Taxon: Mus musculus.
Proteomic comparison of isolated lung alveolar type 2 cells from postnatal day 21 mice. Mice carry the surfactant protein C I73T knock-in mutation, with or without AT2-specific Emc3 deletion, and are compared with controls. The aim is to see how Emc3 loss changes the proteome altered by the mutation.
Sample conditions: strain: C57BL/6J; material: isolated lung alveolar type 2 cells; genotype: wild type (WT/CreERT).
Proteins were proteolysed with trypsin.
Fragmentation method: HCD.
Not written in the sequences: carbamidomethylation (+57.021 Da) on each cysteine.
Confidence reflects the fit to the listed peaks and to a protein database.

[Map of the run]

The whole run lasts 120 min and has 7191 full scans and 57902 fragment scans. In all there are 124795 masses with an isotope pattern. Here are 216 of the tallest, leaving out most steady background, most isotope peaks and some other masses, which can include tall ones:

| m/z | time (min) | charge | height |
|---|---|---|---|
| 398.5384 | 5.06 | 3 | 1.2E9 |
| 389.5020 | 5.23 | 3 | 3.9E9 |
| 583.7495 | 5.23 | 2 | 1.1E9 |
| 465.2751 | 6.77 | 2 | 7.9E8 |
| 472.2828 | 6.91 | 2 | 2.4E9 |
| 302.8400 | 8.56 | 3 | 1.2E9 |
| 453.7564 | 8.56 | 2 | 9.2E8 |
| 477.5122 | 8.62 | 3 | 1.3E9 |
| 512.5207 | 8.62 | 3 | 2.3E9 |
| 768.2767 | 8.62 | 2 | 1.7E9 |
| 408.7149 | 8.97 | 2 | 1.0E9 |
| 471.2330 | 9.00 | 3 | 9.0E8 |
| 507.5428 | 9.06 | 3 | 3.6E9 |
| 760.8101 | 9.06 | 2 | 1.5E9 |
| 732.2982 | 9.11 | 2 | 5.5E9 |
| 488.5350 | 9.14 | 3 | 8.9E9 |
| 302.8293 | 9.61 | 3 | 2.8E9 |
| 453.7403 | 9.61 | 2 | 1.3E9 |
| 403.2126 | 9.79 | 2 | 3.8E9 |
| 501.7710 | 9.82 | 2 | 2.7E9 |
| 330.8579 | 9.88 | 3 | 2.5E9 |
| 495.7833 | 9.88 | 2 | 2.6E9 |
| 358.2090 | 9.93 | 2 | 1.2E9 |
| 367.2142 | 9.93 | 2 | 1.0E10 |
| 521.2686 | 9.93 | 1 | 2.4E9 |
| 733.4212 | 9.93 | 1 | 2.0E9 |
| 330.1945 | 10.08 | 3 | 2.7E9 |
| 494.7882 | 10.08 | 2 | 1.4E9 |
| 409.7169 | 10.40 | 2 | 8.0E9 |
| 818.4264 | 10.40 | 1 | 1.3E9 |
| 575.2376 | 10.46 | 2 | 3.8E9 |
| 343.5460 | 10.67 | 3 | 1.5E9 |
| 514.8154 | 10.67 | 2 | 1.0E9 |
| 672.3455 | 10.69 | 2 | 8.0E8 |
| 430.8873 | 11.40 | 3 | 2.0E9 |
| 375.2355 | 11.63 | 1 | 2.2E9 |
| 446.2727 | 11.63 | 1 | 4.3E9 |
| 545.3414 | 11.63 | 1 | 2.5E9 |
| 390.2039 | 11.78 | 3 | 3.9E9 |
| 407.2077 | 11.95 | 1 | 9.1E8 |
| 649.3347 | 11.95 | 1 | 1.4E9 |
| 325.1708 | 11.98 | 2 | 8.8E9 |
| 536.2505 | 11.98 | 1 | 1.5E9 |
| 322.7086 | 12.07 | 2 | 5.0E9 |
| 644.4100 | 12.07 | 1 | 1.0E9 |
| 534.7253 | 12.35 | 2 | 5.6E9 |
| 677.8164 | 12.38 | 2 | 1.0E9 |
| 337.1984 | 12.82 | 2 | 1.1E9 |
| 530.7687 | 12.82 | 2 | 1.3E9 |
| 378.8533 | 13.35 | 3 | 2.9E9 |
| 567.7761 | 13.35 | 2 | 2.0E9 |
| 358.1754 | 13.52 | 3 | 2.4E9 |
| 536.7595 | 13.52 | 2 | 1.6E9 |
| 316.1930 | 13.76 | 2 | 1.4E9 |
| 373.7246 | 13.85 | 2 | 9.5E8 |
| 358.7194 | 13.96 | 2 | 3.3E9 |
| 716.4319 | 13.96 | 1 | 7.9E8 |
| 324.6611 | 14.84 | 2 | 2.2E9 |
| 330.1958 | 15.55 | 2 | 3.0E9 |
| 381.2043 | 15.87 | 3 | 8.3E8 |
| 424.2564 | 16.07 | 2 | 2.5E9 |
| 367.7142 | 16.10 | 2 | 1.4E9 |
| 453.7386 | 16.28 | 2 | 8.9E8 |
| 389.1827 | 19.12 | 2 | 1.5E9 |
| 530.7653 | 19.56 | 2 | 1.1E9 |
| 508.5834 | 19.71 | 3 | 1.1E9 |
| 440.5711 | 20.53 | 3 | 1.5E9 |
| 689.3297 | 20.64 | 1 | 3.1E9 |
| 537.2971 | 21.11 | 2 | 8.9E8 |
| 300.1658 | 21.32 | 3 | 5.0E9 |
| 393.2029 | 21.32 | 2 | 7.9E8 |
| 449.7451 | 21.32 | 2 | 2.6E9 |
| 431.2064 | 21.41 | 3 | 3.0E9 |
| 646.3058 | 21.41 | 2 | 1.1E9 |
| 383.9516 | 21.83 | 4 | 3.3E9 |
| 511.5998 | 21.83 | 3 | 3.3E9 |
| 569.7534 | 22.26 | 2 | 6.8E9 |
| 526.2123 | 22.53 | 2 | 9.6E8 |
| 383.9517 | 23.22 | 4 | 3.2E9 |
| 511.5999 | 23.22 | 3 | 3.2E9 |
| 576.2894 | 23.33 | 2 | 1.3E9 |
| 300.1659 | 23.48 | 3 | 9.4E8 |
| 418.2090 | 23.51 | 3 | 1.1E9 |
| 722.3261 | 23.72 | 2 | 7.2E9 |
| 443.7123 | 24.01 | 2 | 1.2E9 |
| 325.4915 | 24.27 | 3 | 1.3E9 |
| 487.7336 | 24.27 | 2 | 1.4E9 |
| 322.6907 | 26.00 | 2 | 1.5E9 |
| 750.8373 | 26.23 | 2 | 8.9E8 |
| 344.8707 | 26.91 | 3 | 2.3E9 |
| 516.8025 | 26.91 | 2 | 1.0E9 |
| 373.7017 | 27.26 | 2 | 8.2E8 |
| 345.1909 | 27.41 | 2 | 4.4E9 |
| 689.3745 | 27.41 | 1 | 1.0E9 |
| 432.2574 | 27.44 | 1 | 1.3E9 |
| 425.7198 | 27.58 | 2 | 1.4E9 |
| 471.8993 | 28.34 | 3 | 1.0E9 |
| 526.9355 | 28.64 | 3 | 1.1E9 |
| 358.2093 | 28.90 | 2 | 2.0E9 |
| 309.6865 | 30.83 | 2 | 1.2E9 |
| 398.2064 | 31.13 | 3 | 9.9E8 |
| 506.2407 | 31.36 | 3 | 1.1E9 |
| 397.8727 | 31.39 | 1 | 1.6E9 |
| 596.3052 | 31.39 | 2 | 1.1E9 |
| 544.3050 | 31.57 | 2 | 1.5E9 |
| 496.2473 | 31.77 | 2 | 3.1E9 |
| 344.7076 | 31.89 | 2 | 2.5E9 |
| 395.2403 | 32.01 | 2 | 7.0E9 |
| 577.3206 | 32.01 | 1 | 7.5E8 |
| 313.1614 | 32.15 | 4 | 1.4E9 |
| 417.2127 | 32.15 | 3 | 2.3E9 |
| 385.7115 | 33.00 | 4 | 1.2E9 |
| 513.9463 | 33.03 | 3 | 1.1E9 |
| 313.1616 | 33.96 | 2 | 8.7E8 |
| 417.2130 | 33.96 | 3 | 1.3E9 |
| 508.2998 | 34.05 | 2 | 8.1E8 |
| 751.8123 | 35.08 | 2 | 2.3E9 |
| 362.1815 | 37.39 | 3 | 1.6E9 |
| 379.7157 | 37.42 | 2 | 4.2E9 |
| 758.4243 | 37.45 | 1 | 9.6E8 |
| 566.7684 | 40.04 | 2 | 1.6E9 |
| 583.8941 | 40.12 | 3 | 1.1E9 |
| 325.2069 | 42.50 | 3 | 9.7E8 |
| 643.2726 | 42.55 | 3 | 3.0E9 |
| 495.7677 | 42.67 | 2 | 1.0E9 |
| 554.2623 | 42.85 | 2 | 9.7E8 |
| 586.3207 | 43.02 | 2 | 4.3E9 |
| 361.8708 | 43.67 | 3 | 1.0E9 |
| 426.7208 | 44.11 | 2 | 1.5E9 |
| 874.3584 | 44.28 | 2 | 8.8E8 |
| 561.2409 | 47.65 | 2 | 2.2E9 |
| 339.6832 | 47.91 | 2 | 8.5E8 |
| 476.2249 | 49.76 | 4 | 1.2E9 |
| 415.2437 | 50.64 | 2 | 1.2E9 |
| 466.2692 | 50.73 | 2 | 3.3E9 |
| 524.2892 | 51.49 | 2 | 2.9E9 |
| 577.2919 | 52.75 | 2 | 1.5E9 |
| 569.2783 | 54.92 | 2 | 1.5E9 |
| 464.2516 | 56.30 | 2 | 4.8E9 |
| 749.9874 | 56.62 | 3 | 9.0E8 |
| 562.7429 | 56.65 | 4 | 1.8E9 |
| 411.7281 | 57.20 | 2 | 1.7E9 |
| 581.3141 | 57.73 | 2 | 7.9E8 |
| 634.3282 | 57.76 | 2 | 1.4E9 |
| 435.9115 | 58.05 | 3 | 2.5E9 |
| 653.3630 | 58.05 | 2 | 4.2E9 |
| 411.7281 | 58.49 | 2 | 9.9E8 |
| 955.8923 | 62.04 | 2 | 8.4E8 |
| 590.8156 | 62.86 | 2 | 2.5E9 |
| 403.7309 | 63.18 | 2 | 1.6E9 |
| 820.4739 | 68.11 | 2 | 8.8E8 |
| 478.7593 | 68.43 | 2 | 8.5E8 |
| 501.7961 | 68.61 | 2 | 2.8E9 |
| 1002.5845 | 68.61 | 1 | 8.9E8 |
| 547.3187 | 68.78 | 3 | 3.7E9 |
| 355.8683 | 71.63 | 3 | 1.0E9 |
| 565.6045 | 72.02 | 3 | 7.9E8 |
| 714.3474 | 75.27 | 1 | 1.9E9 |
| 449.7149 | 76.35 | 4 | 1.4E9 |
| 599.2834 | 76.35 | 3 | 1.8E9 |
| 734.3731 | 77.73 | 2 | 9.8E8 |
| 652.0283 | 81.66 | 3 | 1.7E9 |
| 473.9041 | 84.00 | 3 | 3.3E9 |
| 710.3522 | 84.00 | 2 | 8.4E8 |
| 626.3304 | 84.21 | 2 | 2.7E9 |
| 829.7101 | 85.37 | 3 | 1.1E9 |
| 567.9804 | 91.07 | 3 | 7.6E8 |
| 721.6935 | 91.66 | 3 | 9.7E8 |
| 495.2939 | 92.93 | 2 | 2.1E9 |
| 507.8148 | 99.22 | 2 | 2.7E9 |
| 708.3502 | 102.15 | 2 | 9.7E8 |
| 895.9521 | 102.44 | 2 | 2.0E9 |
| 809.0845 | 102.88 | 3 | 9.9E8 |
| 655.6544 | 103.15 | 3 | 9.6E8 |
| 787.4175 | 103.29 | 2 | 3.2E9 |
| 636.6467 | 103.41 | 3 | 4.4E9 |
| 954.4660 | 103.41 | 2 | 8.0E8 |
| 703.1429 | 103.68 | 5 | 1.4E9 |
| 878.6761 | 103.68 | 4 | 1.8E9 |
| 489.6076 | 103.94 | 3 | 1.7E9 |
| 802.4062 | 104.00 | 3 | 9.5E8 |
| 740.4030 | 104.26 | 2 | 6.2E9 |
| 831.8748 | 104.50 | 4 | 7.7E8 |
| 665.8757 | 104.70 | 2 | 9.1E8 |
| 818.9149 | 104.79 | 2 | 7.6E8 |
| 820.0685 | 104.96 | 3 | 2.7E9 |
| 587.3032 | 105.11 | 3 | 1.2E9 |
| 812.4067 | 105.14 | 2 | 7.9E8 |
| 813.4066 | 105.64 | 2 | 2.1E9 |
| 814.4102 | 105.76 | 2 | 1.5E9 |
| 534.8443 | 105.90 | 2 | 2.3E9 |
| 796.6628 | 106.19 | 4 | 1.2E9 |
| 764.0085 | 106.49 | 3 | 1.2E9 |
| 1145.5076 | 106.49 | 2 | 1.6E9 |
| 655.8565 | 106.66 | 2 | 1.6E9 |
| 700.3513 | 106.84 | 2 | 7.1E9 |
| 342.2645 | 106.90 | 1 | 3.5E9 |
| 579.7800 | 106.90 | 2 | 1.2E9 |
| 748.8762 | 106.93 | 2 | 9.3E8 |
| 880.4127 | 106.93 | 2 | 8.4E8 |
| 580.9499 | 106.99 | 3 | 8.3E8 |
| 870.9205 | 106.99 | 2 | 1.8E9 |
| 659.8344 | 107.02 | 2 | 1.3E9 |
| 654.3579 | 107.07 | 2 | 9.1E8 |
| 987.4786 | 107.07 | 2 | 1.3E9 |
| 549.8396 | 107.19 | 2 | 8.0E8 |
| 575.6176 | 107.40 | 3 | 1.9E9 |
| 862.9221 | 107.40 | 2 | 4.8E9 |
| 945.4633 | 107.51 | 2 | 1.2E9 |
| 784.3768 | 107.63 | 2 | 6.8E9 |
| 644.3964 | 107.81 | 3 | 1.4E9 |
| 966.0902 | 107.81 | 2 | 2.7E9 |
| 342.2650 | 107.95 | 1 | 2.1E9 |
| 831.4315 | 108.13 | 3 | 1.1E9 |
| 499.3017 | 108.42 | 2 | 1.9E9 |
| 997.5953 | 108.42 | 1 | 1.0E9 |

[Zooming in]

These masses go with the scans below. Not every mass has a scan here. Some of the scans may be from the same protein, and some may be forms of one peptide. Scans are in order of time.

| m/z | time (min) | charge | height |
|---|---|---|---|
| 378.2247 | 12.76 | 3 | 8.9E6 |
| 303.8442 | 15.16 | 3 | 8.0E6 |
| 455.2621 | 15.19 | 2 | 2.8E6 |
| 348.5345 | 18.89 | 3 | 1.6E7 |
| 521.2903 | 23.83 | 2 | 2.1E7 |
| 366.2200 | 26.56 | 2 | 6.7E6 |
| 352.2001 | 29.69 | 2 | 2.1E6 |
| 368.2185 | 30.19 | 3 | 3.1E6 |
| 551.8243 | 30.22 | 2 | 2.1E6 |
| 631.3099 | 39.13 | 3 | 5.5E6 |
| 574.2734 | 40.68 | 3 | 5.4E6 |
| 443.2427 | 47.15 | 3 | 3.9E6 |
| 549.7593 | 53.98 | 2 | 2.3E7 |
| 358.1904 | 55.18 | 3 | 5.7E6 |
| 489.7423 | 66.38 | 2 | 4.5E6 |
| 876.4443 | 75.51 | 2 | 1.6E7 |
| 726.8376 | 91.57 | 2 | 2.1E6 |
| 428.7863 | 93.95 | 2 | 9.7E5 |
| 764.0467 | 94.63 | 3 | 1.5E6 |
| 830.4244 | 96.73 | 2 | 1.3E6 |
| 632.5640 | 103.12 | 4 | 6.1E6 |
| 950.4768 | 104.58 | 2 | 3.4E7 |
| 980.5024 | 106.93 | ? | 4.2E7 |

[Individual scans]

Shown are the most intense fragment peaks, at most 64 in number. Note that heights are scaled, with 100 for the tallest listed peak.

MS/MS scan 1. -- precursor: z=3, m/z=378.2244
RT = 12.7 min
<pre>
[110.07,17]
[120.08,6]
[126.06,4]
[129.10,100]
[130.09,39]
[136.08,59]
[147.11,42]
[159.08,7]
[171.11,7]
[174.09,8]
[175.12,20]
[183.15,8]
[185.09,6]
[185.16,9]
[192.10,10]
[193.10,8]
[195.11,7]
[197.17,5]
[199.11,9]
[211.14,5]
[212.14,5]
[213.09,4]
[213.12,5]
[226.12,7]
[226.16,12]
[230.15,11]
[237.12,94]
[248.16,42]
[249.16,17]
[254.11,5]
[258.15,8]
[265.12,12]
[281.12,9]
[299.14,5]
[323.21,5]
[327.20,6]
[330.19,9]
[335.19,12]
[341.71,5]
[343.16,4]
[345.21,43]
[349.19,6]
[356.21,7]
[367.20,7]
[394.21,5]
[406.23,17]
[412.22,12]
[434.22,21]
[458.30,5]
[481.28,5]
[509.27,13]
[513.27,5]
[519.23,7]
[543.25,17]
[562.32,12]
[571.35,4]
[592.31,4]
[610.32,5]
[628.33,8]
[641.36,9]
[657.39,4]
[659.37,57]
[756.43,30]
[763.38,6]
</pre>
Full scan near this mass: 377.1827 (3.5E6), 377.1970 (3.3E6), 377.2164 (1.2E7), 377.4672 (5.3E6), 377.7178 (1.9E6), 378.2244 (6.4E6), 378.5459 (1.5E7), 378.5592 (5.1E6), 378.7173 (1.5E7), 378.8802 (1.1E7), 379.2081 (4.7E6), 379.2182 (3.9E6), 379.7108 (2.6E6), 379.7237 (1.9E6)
Peak labels: y1+ at 147.11, y2+ at 248.16, y3+ at 335.19, y4+ at 406.23, y7+ at 763.38, y1-H2O+ at 129.10, y1-NH3+ at 130.09, y2-H2O+ at 230.15
Peptide: KLKDELASTK
Reliability: 0.99

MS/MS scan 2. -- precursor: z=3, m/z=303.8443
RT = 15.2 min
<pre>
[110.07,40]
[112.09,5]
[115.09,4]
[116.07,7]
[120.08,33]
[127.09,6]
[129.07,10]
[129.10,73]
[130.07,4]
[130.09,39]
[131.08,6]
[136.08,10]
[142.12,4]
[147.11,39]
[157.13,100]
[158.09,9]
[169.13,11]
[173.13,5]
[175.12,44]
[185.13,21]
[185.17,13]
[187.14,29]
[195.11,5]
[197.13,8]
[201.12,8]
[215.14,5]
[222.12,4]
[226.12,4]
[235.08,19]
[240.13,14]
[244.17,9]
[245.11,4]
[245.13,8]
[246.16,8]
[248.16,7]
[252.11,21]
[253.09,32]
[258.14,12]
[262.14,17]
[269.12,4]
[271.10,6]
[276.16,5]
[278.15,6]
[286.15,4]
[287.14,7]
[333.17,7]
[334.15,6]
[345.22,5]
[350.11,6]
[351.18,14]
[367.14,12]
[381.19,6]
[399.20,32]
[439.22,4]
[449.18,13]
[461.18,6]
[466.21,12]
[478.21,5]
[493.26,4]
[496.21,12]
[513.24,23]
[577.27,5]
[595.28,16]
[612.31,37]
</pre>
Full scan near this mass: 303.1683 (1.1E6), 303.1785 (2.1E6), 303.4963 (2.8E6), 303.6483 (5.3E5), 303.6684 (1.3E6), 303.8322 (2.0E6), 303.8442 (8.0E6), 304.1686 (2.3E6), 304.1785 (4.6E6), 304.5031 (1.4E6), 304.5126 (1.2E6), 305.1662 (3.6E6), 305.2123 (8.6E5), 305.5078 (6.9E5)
Peak labels: y1+ at 147.11, y2+ at 262.14, y3+ at 399.20, y4+ at 513.24, y5+ at 612.31, b2+ at 185.13, y1-H2O+ at 129.10, y1-NH3+ at 130.09, y2-NH3+ at 245.11, y3-H2O+ at 381.19, y4-NH3+ at 496.21, y5-NH3+ at 595.28, a2+ at 157.13, int. NH at 252.11, int. HD at 253.09, int. VNH at 351.18, int. NHD at 367.14, int. VNHD at 466.21, imm H at 110.07
Peptide: IAIVNHDK
Reliability: 0.99

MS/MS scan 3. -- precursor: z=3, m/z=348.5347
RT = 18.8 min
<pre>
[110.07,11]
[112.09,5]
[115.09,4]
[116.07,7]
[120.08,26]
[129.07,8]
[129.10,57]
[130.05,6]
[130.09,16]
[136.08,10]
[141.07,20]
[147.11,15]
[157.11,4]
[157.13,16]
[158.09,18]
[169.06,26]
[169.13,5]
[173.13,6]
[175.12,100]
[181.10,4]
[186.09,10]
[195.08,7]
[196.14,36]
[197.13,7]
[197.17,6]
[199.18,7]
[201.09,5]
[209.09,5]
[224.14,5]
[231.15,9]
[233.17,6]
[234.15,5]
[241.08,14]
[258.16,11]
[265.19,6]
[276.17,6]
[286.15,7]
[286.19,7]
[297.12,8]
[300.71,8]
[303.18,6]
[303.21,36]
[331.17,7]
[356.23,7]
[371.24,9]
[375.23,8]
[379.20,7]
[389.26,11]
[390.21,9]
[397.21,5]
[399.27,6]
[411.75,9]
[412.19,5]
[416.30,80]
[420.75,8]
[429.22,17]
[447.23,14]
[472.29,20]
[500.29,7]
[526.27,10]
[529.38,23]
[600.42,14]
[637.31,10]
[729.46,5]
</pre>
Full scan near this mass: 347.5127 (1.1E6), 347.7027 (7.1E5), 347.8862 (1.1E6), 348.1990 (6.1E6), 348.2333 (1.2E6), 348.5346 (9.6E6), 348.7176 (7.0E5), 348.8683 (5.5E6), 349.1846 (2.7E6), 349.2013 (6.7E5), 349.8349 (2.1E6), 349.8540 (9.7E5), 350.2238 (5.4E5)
Peak labels: y1+ at 175.12, y2+ at 303.21, y3+ at 416.30, y4+ at 529.38, y4++ at 265.19, y5+ at 600.42, y5++ at 300.71, y6+ at 729.46, y1-H2O+ at 157.11, y1-NH3+ at 158.09, y2-NH3+ at 286.19, y3-NH3+ at 399.27, y6-H2O++ at 356.23, y7-NH3++ at 420.75, b2-H2O+ at 169.06, b3-H2O+ at 297.12, int. GQ at 186.09, int. EA at 201.09, imm R-NH3 at 112.09
Peptide: EGQEAILKR
Reliability: 0.99

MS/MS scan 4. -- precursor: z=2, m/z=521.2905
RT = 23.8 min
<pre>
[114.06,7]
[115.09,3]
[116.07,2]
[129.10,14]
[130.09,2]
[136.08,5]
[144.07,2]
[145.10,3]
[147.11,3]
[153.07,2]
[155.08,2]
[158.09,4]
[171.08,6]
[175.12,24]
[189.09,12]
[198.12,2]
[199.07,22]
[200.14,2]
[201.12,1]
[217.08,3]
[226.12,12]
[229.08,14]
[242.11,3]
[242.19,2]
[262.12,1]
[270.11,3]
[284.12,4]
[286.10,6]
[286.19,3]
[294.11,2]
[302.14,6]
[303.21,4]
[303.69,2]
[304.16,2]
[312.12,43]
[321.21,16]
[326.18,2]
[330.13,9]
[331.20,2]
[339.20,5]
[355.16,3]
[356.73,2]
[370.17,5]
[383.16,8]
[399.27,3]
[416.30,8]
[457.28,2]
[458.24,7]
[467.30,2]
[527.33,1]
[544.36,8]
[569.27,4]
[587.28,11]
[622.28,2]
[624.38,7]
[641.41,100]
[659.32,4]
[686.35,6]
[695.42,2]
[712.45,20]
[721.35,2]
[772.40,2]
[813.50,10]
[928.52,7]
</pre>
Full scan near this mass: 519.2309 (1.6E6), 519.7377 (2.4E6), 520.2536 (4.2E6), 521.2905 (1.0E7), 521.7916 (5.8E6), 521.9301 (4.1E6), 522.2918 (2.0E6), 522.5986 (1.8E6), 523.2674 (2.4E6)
Peak labels: y1+ at 175.12, y2+ at 303.21, y3+ at 416.30, y4+ at 544.36, y5+ at 641.41, y5++ at 321.21, y6+ at 712.45, y6++ at 356.73, y7+ at 813.50, y8+ at 928.52, b1+ at 114.06, b2+ at 229.08, b3+ at 330.13, y1-NH3+ at 158.09, y2-NH3+ at 286.19, y3-NH3+ at 399.27, y4-NH3+ at 527.33, y5-NH3+ at 624.38, y6-NH3+ at 695.42, b3-H2O+ at 312.12, b4-H2O+ at 383.16, b7-H2O+ at 721.35, a3+ at 302.14, int. DT-CO at 189.09, int. PQ-CO at 198.12, int. DT-H2O at 199.07, int. DT at 217.08, int. PQ at 226.12, int. LK at 242.19, int. PQL at 339.20, int. PQLK at 467.30
Peptide: (ac)-ADTAPQLKR
Reliability: 0.99

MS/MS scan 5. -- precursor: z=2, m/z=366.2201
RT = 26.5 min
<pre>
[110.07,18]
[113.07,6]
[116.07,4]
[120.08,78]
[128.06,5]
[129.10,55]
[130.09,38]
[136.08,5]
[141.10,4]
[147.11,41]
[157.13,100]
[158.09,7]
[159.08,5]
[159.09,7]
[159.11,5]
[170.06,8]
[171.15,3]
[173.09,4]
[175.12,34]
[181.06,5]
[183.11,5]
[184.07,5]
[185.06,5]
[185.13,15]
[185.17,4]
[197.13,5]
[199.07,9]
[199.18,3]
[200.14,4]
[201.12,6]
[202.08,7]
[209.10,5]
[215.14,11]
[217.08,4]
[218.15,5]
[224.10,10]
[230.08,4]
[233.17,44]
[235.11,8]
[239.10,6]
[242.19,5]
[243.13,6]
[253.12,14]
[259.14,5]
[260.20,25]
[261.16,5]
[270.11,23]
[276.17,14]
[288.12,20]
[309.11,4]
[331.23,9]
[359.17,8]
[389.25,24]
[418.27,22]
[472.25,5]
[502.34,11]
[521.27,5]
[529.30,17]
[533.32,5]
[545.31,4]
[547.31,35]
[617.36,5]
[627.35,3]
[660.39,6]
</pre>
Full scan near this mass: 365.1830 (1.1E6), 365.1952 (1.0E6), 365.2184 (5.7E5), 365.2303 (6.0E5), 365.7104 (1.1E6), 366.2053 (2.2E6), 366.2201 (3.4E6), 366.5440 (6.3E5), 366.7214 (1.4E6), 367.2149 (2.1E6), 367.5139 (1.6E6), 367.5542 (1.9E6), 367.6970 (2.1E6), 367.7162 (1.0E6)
Peak labels: y1+ at 147.11, y2+ at 260.20, y3+ at 331.23, y4+ at 418.27, y5+ at 547.31, y6+ at 660.39, b2+ at 185.13, y1-H2O+ at 129.10, y1-NH3+ at 130.09, y2-H2O+ at 242.19, y4-NH3++ at 201.12, y5-H2O+ at 529.30, a2+ at 157.13, int. ESA-H2O at 270.11, int. ESA at 288.12
Peptide: ALESALK
Reliability: 0.99

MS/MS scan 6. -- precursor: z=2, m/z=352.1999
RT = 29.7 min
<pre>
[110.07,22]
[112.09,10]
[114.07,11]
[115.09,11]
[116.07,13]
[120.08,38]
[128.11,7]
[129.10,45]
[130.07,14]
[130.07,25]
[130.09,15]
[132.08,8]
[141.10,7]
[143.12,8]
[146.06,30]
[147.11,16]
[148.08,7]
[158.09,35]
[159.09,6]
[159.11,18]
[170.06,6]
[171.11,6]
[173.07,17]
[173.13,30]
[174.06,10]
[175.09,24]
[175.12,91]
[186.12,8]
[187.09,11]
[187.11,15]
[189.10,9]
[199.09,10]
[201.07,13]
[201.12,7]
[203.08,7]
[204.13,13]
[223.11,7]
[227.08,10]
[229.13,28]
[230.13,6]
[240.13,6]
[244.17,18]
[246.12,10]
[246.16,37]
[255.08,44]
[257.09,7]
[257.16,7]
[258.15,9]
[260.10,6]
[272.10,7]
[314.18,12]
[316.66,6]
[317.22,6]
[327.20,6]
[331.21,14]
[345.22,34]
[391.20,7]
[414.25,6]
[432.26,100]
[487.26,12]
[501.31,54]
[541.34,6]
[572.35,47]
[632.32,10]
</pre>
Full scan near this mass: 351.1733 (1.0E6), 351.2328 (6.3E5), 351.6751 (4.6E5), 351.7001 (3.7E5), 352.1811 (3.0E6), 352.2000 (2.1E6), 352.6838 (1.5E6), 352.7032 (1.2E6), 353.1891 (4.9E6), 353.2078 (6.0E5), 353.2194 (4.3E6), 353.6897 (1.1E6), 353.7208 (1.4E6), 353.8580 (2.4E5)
Peak labels: y1+ at 175.12, y3+ at 331.21, y5+ at 501.31, y6+ at 572.35, b2+ at 203.08, b3+ at 260.10, y1-NH3+ at 158.09, y2-NH3+ at 257.16, y3-NH3+ at 314.18, a2+ at 175.09, int. GIGV at 327.20, imm R-NH3 at 112.09
Peptide: MAGIGVR
Reliability: 0.95

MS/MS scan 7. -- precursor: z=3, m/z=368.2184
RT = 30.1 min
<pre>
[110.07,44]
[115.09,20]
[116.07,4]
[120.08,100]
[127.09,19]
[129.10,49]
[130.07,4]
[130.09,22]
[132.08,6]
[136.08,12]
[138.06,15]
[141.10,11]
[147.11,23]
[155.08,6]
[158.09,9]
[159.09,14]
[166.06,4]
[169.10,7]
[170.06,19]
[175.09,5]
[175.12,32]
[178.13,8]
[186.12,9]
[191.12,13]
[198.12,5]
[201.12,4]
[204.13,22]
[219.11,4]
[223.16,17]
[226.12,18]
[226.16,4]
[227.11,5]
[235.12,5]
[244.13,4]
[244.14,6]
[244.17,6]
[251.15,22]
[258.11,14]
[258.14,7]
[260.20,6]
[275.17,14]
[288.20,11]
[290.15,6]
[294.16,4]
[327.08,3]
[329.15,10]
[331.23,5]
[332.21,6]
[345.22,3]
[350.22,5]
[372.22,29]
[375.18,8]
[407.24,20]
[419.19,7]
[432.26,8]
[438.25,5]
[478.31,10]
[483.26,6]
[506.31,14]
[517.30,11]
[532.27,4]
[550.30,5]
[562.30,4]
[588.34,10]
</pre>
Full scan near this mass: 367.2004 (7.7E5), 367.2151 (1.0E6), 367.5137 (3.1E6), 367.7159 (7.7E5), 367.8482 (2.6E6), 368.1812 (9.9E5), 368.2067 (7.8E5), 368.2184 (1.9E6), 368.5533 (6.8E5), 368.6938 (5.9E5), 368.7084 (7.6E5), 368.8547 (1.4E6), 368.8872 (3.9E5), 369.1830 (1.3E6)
Peak labels: y1+ at 147.11, y2+ at 204.13, y3+ at 275.17, y4+ at 372.22, b2+ at 251.15, b3+ at 350.22, b4+ at 407.24, b5+ at 506.31, y1-H2O+ at 129.10, y1-NH3+ at 130.09, y2-H2O+ at 186.12, y3-NH3+ at 258.14, y5-NH3+ at 483.26, b3-H2O+ at 332.21, a2+ at 223.16, a5+ at 478.31, int. PAG at 226.12, imm H at 110.07
Peptide: HLVGVPQPAGK
Reliability: 0.99

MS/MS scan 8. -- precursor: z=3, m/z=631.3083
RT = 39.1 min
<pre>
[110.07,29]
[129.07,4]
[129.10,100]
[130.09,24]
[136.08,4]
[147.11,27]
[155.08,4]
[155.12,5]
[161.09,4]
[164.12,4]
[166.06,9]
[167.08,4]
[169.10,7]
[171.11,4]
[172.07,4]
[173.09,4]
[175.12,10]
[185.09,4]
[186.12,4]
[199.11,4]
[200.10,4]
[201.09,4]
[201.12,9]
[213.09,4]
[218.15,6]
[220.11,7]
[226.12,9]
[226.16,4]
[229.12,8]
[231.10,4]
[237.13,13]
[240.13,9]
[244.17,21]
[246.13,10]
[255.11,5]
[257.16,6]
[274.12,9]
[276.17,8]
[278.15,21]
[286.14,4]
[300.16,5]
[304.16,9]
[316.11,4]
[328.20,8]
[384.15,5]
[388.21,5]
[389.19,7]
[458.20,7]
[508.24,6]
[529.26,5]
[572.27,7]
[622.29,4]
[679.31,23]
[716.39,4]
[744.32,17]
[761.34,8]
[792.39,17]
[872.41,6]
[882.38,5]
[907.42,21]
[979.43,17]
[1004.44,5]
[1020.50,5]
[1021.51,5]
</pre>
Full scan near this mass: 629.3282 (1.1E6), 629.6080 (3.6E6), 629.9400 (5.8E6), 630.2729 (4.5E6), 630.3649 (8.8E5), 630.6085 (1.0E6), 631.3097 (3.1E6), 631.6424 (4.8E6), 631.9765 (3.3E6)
Peak labels: y1+ at 147.11, y2+ at 278.15, y4+ at 508.24, y5+ at 622.29, y6+ at 679.31, y7+ at 792.39, y8+ at 907.42, y9+ at 1020.50, b2+ at 186.12, b3+ at 257.16, b4+ at 328.20, b6+ at 572.27, b8+ at 744.32, b9+ at 872.41, y1-H2O+ at 129.10, y1-NH3+ at 130.09, y3-H2O+ at 389.19, b2-NH3+ at 169.10, b3-NH3+ at 240.13, int. GAA at 200.10, int. DIG at 286.14, int. AED at 316.11, y9+ M+1 at 1021.51
Peptide: KGAAEDGDKLDIGNTEMK
Reliability: 0.99

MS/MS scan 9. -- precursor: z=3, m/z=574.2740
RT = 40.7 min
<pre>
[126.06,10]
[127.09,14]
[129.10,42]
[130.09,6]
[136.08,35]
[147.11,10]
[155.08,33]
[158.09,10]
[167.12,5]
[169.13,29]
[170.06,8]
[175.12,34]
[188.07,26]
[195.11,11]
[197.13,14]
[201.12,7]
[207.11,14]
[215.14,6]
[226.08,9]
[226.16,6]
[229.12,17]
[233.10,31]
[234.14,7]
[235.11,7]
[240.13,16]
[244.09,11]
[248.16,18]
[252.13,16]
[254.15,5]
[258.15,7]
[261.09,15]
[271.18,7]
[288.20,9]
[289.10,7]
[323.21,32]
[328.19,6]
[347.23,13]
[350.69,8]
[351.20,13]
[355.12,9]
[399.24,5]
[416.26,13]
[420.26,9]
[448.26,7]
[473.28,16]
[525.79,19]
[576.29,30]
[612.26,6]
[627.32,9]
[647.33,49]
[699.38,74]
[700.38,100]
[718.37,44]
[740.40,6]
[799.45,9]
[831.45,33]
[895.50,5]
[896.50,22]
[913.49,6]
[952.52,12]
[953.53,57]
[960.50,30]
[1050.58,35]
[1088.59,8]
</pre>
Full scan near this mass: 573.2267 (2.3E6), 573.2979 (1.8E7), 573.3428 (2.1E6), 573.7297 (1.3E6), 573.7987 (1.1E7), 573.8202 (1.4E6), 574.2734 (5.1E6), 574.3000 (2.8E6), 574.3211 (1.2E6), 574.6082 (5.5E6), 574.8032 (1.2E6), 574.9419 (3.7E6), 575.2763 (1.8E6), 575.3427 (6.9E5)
Peak labels: y1+ at 175.12, y2+ at 288.20, y3+ at 416.26, y4+ at 576.29, y5+ at 647.33, y6+ at 718.37, y7+ at 831.45, y8+ at 960.50, y9+ at 1088.59, b2+ at 261.09, y1-NH3+ at 158.09, y2-NH3+ at 271.18, y3-NH3+ at 399.24, a2+ at 233.10
Peptide: MEENEKELAACQLR
Reliability: 0.99

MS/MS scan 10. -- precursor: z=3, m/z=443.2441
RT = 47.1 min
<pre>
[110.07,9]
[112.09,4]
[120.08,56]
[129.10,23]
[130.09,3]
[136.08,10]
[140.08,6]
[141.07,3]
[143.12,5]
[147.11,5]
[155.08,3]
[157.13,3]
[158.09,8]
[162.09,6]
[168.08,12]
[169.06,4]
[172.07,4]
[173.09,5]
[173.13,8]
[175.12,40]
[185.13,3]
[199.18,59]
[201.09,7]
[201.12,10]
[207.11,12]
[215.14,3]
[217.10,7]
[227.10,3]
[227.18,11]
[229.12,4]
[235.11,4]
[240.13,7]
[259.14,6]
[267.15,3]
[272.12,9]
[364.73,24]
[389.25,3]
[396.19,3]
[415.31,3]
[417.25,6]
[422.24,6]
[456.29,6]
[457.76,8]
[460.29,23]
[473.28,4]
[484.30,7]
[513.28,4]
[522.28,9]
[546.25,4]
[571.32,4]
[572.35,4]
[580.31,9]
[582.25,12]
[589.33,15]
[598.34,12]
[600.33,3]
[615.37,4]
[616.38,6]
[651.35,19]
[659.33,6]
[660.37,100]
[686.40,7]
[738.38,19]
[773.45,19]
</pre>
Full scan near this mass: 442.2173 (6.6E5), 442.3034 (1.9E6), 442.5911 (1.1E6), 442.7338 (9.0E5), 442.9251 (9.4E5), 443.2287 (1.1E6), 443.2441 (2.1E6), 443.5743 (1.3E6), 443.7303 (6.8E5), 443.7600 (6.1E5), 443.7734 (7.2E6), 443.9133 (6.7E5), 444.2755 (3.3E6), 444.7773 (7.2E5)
Peak labels: y1+ at 175.12, y5+ at 615.37, y6++ at 364.73, y7++ at 422.24, y8++ at 457.76, y9++ at 522.28, y11++ at 600.33, y4-NH3+ at 484.30, y5-NH3+ at 598.34, y9-H2O++ at 513.28, b2-H2O+ at 168.08, b2-NH3+ at 169.06, b3-H2O+ at 267.15, b4-H2O+ at 396.19, b6-H2O+ at 582.25, a2+ at 158.09, imm R-NH3 at 112.09
Peptide: QGVEADINGLRR
Reliability: 0.99
Apparently also in the isolation window: FSAYLER/2 at m/z 443.23, with b2+ at 235.11, y3+ at 417.25, y4+ at 580.31, y5+ at 651.35, y6+ at 738.38

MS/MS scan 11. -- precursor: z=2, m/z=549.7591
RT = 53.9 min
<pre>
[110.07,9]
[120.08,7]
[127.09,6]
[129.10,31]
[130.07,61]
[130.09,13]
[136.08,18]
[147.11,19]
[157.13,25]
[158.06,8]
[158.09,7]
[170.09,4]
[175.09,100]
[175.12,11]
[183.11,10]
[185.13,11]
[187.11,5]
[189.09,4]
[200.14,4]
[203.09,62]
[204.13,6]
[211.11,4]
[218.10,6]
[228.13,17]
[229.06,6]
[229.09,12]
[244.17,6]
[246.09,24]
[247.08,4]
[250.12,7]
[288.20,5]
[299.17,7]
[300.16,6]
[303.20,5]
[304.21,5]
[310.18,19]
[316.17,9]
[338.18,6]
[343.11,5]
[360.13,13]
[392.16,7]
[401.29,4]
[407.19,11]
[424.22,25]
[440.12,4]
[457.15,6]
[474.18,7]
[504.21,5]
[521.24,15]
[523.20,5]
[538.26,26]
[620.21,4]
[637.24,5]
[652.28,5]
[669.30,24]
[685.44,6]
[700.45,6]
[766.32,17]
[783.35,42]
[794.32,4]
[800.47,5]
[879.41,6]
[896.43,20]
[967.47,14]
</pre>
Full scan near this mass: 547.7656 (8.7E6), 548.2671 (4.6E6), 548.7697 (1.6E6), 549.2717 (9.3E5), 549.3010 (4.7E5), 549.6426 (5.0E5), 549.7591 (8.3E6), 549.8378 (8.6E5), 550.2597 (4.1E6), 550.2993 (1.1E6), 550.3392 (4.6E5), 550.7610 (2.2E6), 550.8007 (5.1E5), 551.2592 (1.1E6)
Peak labels: y1+ at 147.11, y2+ at 310.18, y3+ at 424.22, y4+ at 538.26, y5+ at 669.30, y6+ at 783.35, y7+ at 896.43, y8+ at 967.47, b2+ at 203.09, b3+ at 316.17, y1-H2O+ at 129.10, y1-NH3+ at 130.09, y3-NH3+ at 407.19, y4-NH3+ at 521.24, y5-NH3+ at 652.28, y6-NH3+ at 766.32, y7-NH3+ at 879.41, a2+ at 175.09, int. AL-CO at 157.13, int. AL at 185.13, int. LN-CO at 200.14, int. NM-CO at 218.10, int. LN at 228.13, int. NN at 229.09, int. NM at 246.09, int. ALN at 299.17, int. NMN at 360.13, int. NNY at 392.16, int. NMNN at 474.18, int. MNNY at 523.20, imm Y at 136.08
Peptide: MALNMNNYK
Reliability: 0.99

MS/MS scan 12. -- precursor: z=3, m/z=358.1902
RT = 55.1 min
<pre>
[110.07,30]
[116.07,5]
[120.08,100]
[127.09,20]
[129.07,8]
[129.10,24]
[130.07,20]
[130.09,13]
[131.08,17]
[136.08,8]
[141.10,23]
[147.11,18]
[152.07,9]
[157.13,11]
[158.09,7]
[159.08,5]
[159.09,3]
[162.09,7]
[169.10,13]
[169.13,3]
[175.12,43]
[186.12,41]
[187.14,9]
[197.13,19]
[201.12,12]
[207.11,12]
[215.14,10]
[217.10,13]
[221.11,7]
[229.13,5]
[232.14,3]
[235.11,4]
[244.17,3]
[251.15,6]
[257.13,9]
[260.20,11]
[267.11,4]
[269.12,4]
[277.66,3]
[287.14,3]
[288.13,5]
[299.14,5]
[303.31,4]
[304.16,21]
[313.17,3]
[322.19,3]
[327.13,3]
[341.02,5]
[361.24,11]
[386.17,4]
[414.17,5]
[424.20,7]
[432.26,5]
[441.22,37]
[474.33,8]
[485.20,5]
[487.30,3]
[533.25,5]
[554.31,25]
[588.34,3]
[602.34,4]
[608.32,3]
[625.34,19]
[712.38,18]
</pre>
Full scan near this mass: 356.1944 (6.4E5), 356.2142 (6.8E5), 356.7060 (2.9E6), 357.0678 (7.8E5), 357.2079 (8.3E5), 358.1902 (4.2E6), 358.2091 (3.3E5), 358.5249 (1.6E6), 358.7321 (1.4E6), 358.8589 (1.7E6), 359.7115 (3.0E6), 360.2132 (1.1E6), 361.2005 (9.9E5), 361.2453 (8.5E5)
Peak labels: y1+ at 175.12, y2+ at 304.16, y3+ at 441.22, y3++ at 221.11, y4+ at 554.31, y4++ at 277.66, y5+ at 625.34, y5++ at 313.17, y6+ at 712.38, y1-NH3+ at 158.09, y2-NH3+ at 287.14, y3-NH3+ at 424.20, y5-NH3+ at 608.32, a2+ at 186.12, int. SA-CO at 131.08, int. SA at 159.08, int. FS-CO at 207.11, int. FS-H2O at 217.10, int. FS at 235.11, int. LH at 251.15, int. HE at 267.11, int. ALH at 322.19, imm H at 110.07, imm F at 120.08
Peptide: NVFSALHER
Reliability: 0.99

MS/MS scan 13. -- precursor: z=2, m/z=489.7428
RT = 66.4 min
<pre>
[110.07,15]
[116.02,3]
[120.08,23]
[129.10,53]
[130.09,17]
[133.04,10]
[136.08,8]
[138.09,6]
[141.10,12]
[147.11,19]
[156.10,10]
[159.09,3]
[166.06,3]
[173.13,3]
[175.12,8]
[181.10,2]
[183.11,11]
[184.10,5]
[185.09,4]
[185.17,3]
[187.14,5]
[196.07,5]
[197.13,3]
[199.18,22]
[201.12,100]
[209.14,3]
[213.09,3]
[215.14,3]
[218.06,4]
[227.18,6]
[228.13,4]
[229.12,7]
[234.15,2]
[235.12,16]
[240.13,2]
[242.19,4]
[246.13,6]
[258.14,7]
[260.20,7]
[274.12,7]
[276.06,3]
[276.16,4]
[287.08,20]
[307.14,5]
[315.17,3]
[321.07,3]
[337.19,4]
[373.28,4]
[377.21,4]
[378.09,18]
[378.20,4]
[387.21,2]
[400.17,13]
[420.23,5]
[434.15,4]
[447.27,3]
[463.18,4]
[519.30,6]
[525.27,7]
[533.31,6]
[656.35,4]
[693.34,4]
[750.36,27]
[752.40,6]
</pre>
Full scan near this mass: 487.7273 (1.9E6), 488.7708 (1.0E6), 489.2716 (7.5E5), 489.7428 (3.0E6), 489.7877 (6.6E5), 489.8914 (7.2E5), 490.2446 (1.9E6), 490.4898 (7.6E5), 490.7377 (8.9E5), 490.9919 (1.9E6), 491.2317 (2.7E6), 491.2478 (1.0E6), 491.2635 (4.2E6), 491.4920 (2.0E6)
Peak labels: y1+ at 147.11, y2+ at 260.20, y3+ at 373.28, y4+ at 533.31, y5+ at 693.34, y6+ at 750.36, b2+ at 229.12, y1-H2O+ at 129.10, y1-NH3+ at 130.09, y2-H2O+ at 242.19, a2+ at 201.12, a3+ at 258.14, int. GCC at 378.09, int. CLL at 387.21, int. CCL at 434.15, imm C(cam) at 133.04
Peptide: DLGCCLLK
Reliability: 0.99

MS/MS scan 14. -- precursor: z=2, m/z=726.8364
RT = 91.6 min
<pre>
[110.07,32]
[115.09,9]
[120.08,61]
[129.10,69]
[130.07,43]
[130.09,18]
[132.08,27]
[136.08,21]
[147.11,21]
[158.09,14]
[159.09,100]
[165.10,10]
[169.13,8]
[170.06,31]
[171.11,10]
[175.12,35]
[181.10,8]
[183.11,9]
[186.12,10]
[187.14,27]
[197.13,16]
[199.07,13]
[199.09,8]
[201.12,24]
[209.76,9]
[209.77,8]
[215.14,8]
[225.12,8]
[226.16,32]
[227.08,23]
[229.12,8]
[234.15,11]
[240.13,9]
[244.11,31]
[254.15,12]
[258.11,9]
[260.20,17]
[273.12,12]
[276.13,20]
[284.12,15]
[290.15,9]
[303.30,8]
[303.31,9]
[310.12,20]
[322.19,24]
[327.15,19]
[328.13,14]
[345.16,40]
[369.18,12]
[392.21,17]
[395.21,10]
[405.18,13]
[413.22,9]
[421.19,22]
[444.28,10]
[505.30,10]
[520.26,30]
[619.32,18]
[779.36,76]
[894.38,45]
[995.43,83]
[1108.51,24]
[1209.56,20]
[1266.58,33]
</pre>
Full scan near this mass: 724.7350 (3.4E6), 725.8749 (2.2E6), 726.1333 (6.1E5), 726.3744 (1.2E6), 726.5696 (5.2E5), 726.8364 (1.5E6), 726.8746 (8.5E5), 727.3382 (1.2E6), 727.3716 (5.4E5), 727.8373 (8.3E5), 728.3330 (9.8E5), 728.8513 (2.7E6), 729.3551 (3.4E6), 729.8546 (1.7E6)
Peak labels: y2+ at 290.15, y3+ at 421.19, y4+ at 520.26, y5+ at 619.32, y6+ at 779.36, y7+ at 894.38, y8+ at 995.43, y9+ at 1108.51, y10+ at 1209.56, y11+ at 1266.58, b2+ at 244.11, b3+ at 345.16, y2-NH3+ at 273.12, b3-H2O+ at 327.15, imm W at 159.09
Peptide: WGTLTDCVVMRD
Reliability: 0.99

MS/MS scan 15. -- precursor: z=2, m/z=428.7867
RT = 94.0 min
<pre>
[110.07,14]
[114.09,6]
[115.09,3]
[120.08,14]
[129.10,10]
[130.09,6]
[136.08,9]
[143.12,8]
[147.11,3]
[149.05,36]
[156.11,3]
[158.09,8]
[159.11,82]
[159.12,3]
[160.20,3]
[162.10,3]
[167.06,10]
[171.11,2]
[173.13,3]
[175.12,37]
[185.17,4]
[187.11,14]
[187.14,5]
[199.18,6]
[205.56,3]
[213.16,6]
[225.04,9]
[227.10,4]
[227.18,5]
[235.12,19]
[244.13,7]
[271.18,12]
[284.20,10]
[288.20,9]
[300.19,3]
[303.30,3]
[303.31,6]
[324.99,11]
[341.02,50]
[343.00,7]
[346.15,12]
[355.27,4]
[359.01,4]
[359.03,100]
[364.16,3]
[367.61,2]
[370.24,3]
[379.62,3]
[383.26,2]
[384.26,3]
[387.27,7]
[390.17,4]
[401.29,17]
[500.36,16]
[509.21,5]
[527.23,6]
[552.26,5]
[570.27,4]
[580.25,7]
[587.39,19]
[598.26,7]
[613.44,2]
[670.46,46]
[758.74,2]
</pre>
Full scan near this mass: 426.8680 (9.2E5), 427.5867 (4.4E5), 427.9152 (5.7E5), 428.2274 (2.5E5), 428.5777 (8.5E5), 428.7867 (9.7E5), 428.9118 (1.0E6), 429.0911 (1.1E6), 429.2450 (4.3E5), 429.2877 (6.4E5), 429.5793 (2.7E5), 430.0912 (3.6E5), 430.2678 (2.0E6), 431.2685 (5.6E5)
Peak labels: y1+ at 175.12, y2+ at 288.20, y3+ at 387.27, y4+ at 500.36, y5+ at 613.44, y6+ at 670.46, b2+ at 187.11, b3+ at 244.13, y1-NH3+ at 158.09, y2-NH3+ at 271.18, y3-NH3+ at 370.24, a2+ at 159.11, int. GLL at 284.20, int. VGLL at 383.26
Peptide: SVGLLVLR
Reliability: 0.99
Apparently also in the isolation window: HPEYAVSVLLR/3 at m/z 428.58, with b2+ at 235.12, b3+ at 364.16, y3+ at 401.29, b4+ at 527.23, y5+ at 587.39, b5+ at 598.26

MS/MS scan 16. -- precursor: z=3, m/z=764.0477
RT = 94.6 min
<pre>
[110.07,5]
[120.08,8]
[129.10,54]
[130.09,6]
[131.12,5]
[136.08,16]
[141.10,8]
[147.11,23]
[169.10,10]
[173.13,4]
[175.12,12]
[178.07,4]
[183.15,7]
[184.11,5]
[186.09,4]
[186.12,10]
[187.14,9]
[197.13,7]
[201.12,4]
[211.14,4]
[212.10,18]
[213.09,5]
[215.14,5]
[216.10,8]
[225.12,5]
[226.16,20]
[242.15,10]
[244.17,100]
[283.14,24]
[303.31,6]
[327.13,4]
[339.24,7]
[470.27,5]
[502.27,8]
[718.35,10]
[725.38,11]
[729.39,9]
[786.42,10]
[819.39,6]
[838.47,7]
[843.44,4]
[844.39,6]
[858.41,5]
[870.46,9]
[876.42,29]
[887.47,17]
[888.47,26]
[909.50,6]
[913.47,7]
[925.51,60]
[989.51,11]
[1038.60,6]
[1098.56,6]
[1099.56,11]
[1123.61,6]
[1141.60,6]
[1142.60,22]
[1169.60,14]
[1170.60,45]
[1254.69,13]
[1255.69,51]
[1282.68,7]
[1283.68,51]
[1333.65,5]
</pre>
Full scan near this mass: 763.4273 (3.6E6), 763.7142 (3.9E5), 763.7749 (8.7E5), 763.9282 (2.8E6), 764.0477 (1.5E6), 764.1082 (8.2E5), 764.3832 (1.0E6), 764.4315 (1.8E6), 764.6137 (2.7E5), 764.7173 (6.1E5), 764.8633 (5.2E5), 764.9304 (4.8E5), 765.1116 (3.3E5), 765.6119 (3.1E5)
Peak labels: y1+ at 175.12, y4+ at 502.27, y6+ at 718.35, y7+ at 819.39, y8+ at 876.42, y9+ at 989.51, b2+ at 242.15, b7+ at 844.39, y8-H2O+ at 858.41, b2-NH3+ at 225.12
Peptide: LQECIAELSQQLGTSEQAQR isolated at M+1
Reliability: 0.90

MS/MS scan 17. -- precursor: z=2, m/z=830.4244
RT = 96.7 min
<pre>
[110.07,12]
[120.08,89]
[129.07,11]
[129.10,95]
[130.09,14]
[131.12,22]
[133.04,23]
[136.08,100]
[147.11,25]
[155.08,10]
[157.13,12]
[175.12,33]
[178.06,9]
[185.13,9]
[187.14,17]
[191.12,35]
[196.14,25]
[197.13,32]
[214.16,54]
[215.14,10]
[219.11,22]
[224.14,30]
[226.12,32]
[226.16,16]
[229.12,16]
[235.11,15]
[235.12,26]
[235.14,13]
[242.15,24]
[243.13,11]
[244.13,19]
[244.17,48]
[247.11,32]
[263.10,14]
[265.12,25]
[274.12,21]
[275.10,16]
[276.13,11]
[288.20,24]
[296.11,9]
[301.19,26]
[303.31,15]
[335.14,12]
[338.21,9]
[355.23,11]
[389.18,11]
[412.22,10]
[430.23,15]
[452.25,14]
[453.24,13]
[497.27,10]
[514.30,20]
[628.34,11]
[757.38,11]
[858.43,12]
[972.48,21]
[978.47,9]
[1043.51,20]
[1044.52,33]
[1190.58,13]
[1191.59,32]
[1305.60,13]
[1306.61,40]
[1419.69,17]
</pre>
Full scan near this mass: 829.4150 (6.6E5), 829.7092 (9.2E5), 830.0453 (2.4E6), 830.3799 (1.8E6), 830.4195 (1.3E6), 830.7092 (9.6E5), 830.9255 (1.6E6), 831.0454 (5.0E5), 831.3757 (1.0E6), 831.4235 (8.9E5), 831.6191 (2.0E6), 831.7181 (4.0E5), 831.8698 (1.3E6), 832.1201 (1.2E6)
Peak labels: y1+ at 175.12, y2+ at 288.20, y4+ at 514.30, y5+ at 628.34, y6+ at 757.38, y7+ at 858.43, y8+ at 972.48, y9+ at 1043.51, y10+ at 1190.58, y11+ at 1305.60, b2+ at 242.15, b3+ at 355.23, y4-NH3+ at 497.27, b2-H2O+ at 224.14, b3-NH3+ at 338.21, b4-H2O+ at 452.25, b4-NH3+ at 453.24, a2+ at 214.16, imm F at 120.08
Peptide: QLIDFANTENPELR
Reliability: 0.99

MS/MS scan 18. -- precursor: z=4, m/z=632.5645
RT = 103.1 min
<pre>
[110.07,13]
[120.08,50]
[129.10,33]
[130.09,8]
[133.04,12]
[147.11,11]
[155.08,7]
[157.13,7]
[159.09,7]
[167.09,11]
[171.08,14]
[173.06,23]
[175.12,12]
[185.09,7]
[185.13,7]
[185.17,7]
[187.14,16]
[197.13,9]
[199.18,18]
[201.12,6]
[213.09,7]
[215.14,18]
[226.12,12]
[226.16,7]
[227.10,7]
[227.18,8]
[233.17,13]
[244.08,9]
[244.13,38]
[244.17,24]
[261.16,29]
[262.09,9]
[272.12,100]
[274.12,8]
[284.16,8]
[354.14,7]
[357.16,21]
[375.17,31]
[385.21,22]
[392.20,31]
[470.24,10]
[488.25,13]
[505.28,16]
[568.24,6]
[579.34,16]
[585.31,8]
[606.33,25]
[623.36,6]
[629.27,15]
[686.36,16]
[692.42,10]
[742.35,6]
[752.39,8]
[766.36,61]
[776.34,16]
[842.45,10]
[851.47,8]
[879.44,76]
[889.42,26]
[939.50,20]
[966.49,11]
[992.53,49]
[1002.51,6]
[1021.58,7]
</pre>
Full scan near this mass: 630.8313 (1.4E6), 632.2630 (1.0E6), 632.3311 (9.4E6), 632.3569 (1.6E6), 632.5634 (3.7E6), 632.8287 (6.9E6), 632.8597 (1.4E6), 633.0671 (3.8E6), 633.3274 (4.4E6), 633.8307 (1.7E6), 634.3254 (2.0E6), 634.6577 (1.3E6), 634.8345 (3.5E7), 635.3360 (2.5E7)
Peak labels: y1+ at 147.11, y2+ at 244.17, y10++ at 606.33, y15++ at 842.45, b3+ at 354.14, b5+ at 568.24, y1-H2O+ at 129.10, y1-NH3+ at 130.09, y2-H2O+ at 226.16, imm H at 110.07, imm F at 120.08, imm W at 159.09
Peptide: SEHVDFESAVQSPVYHTAWIPK
Reliability: 0.90
Apparently also in the isolation window: LALDVEIATYR/2 at m/z 632.35, with y1+ at 175.12, b2+ at 185.13, y5+ at 623.36, y6+ at 752.39, y7+ at 851.47, y8+ at 966.49

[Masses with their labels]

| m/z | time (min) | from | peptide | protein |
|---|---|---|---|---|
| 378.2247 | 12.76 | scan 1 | KLKDELASTK | Bcap31 |
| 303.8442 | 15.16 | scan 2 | IAIVNHDK | Abce1 |
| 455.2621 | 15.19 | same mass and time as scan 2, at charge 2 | IAIVNHDK | Abce1 |
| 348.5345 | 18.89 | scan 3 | EGQEAILKR | Dcps |
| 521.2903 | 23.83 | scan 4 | (ac)-ADTAPQLKR | Dcps |
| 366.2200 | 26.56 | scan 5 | ALESALK | Kif5b (or a close relative) |
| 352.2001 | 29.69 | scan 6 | MAGIGVR | Krt15 (or a close relative), a contaminant |
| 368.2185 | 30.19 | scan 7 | HLVGVPQPAGK | Cyp39a1 |
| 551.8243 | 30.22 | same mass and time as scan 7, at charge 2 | HLVGVPQPAGK | Cyp39a1 |
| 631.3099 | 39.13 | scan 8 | KGAAEDGDKLDIGNTEMK | Bcap31 |
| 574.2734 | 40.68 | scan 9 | MEENEKELAACQLR | Kif5b |
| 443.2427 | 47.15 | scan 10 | QGVEADINGLRR | Krt15 (or a close relative), a contaminant |
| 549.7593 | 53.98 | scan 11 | MALNMNNYK | Nebl |
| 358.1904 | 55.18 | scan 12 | NVFSALHER | Cyp39a1 |
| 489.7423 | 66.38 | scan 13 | DLGCCLLK | Smpd2 |
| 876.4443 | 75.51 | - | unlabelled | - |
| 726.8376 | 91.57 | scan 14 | WGTLTDCVVMRD | Hnrnpa3 (or a close relative) |
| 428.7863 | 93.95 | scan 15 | SVGLLVLR | Smpd2 |
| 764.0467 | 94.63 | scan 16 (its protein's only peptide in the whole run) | LQECIAELSQQLGTSEQAQR isolated at M+1 | Mprip (rests on one peptide) |
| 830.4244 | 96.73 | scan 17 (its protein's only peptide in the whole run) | QLIDFANTENPELR | Cibar2 (rests on one peptide) |
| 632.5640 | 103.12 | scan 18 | SEHVDFESAVQSPVYHTAWIPK | Cyp39a1 |
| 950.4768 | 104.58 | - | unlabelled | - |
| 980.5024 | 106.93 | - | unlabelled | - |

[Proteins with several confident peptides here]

- Scans 1 and 8: 2 peptides of B-cell receptor-associated protein 31 (Bcap31, Q61335). These scans cover residues 159-176 and 189-198 of its 245 residues.
- Scans 3 and 4: 2 peptides of m7GpppX diphosphatase (Dcps, Q9DAR7). These scans cover residues 2-10 and 246-254 of its 338 residues.
- Scans 5 and 9: 2 peptides of Kinesin-1 heavy chain (Kif5b, Q61768). These scans cover residues 622-635 and 876-882 of its 963 residues. 1 of the peptides could also come from a close relative.
- Scans 6 and 10: 2 peptides of Keratin, type I cytoskeletal 15 (Krt15, Q61414), a common contaminant. These scans cover residues 196-207 and 410-416 of its 452 residues.
- Scans 7, 12 and 18: 3 peptides of 24-hydroxycholesterol 7-alpha-hydroxylase (Cyp39a1, Q9JKJ9). These scans cover residues 91-121 and 451-461 of its 470 residues.
- Scans 13 and 15: 2 peptides of Sphingomyelin phosphodiesterase 2 (Smpd2, O70572). These scans cover residues 117-124 and 185-192 of its 419 residues.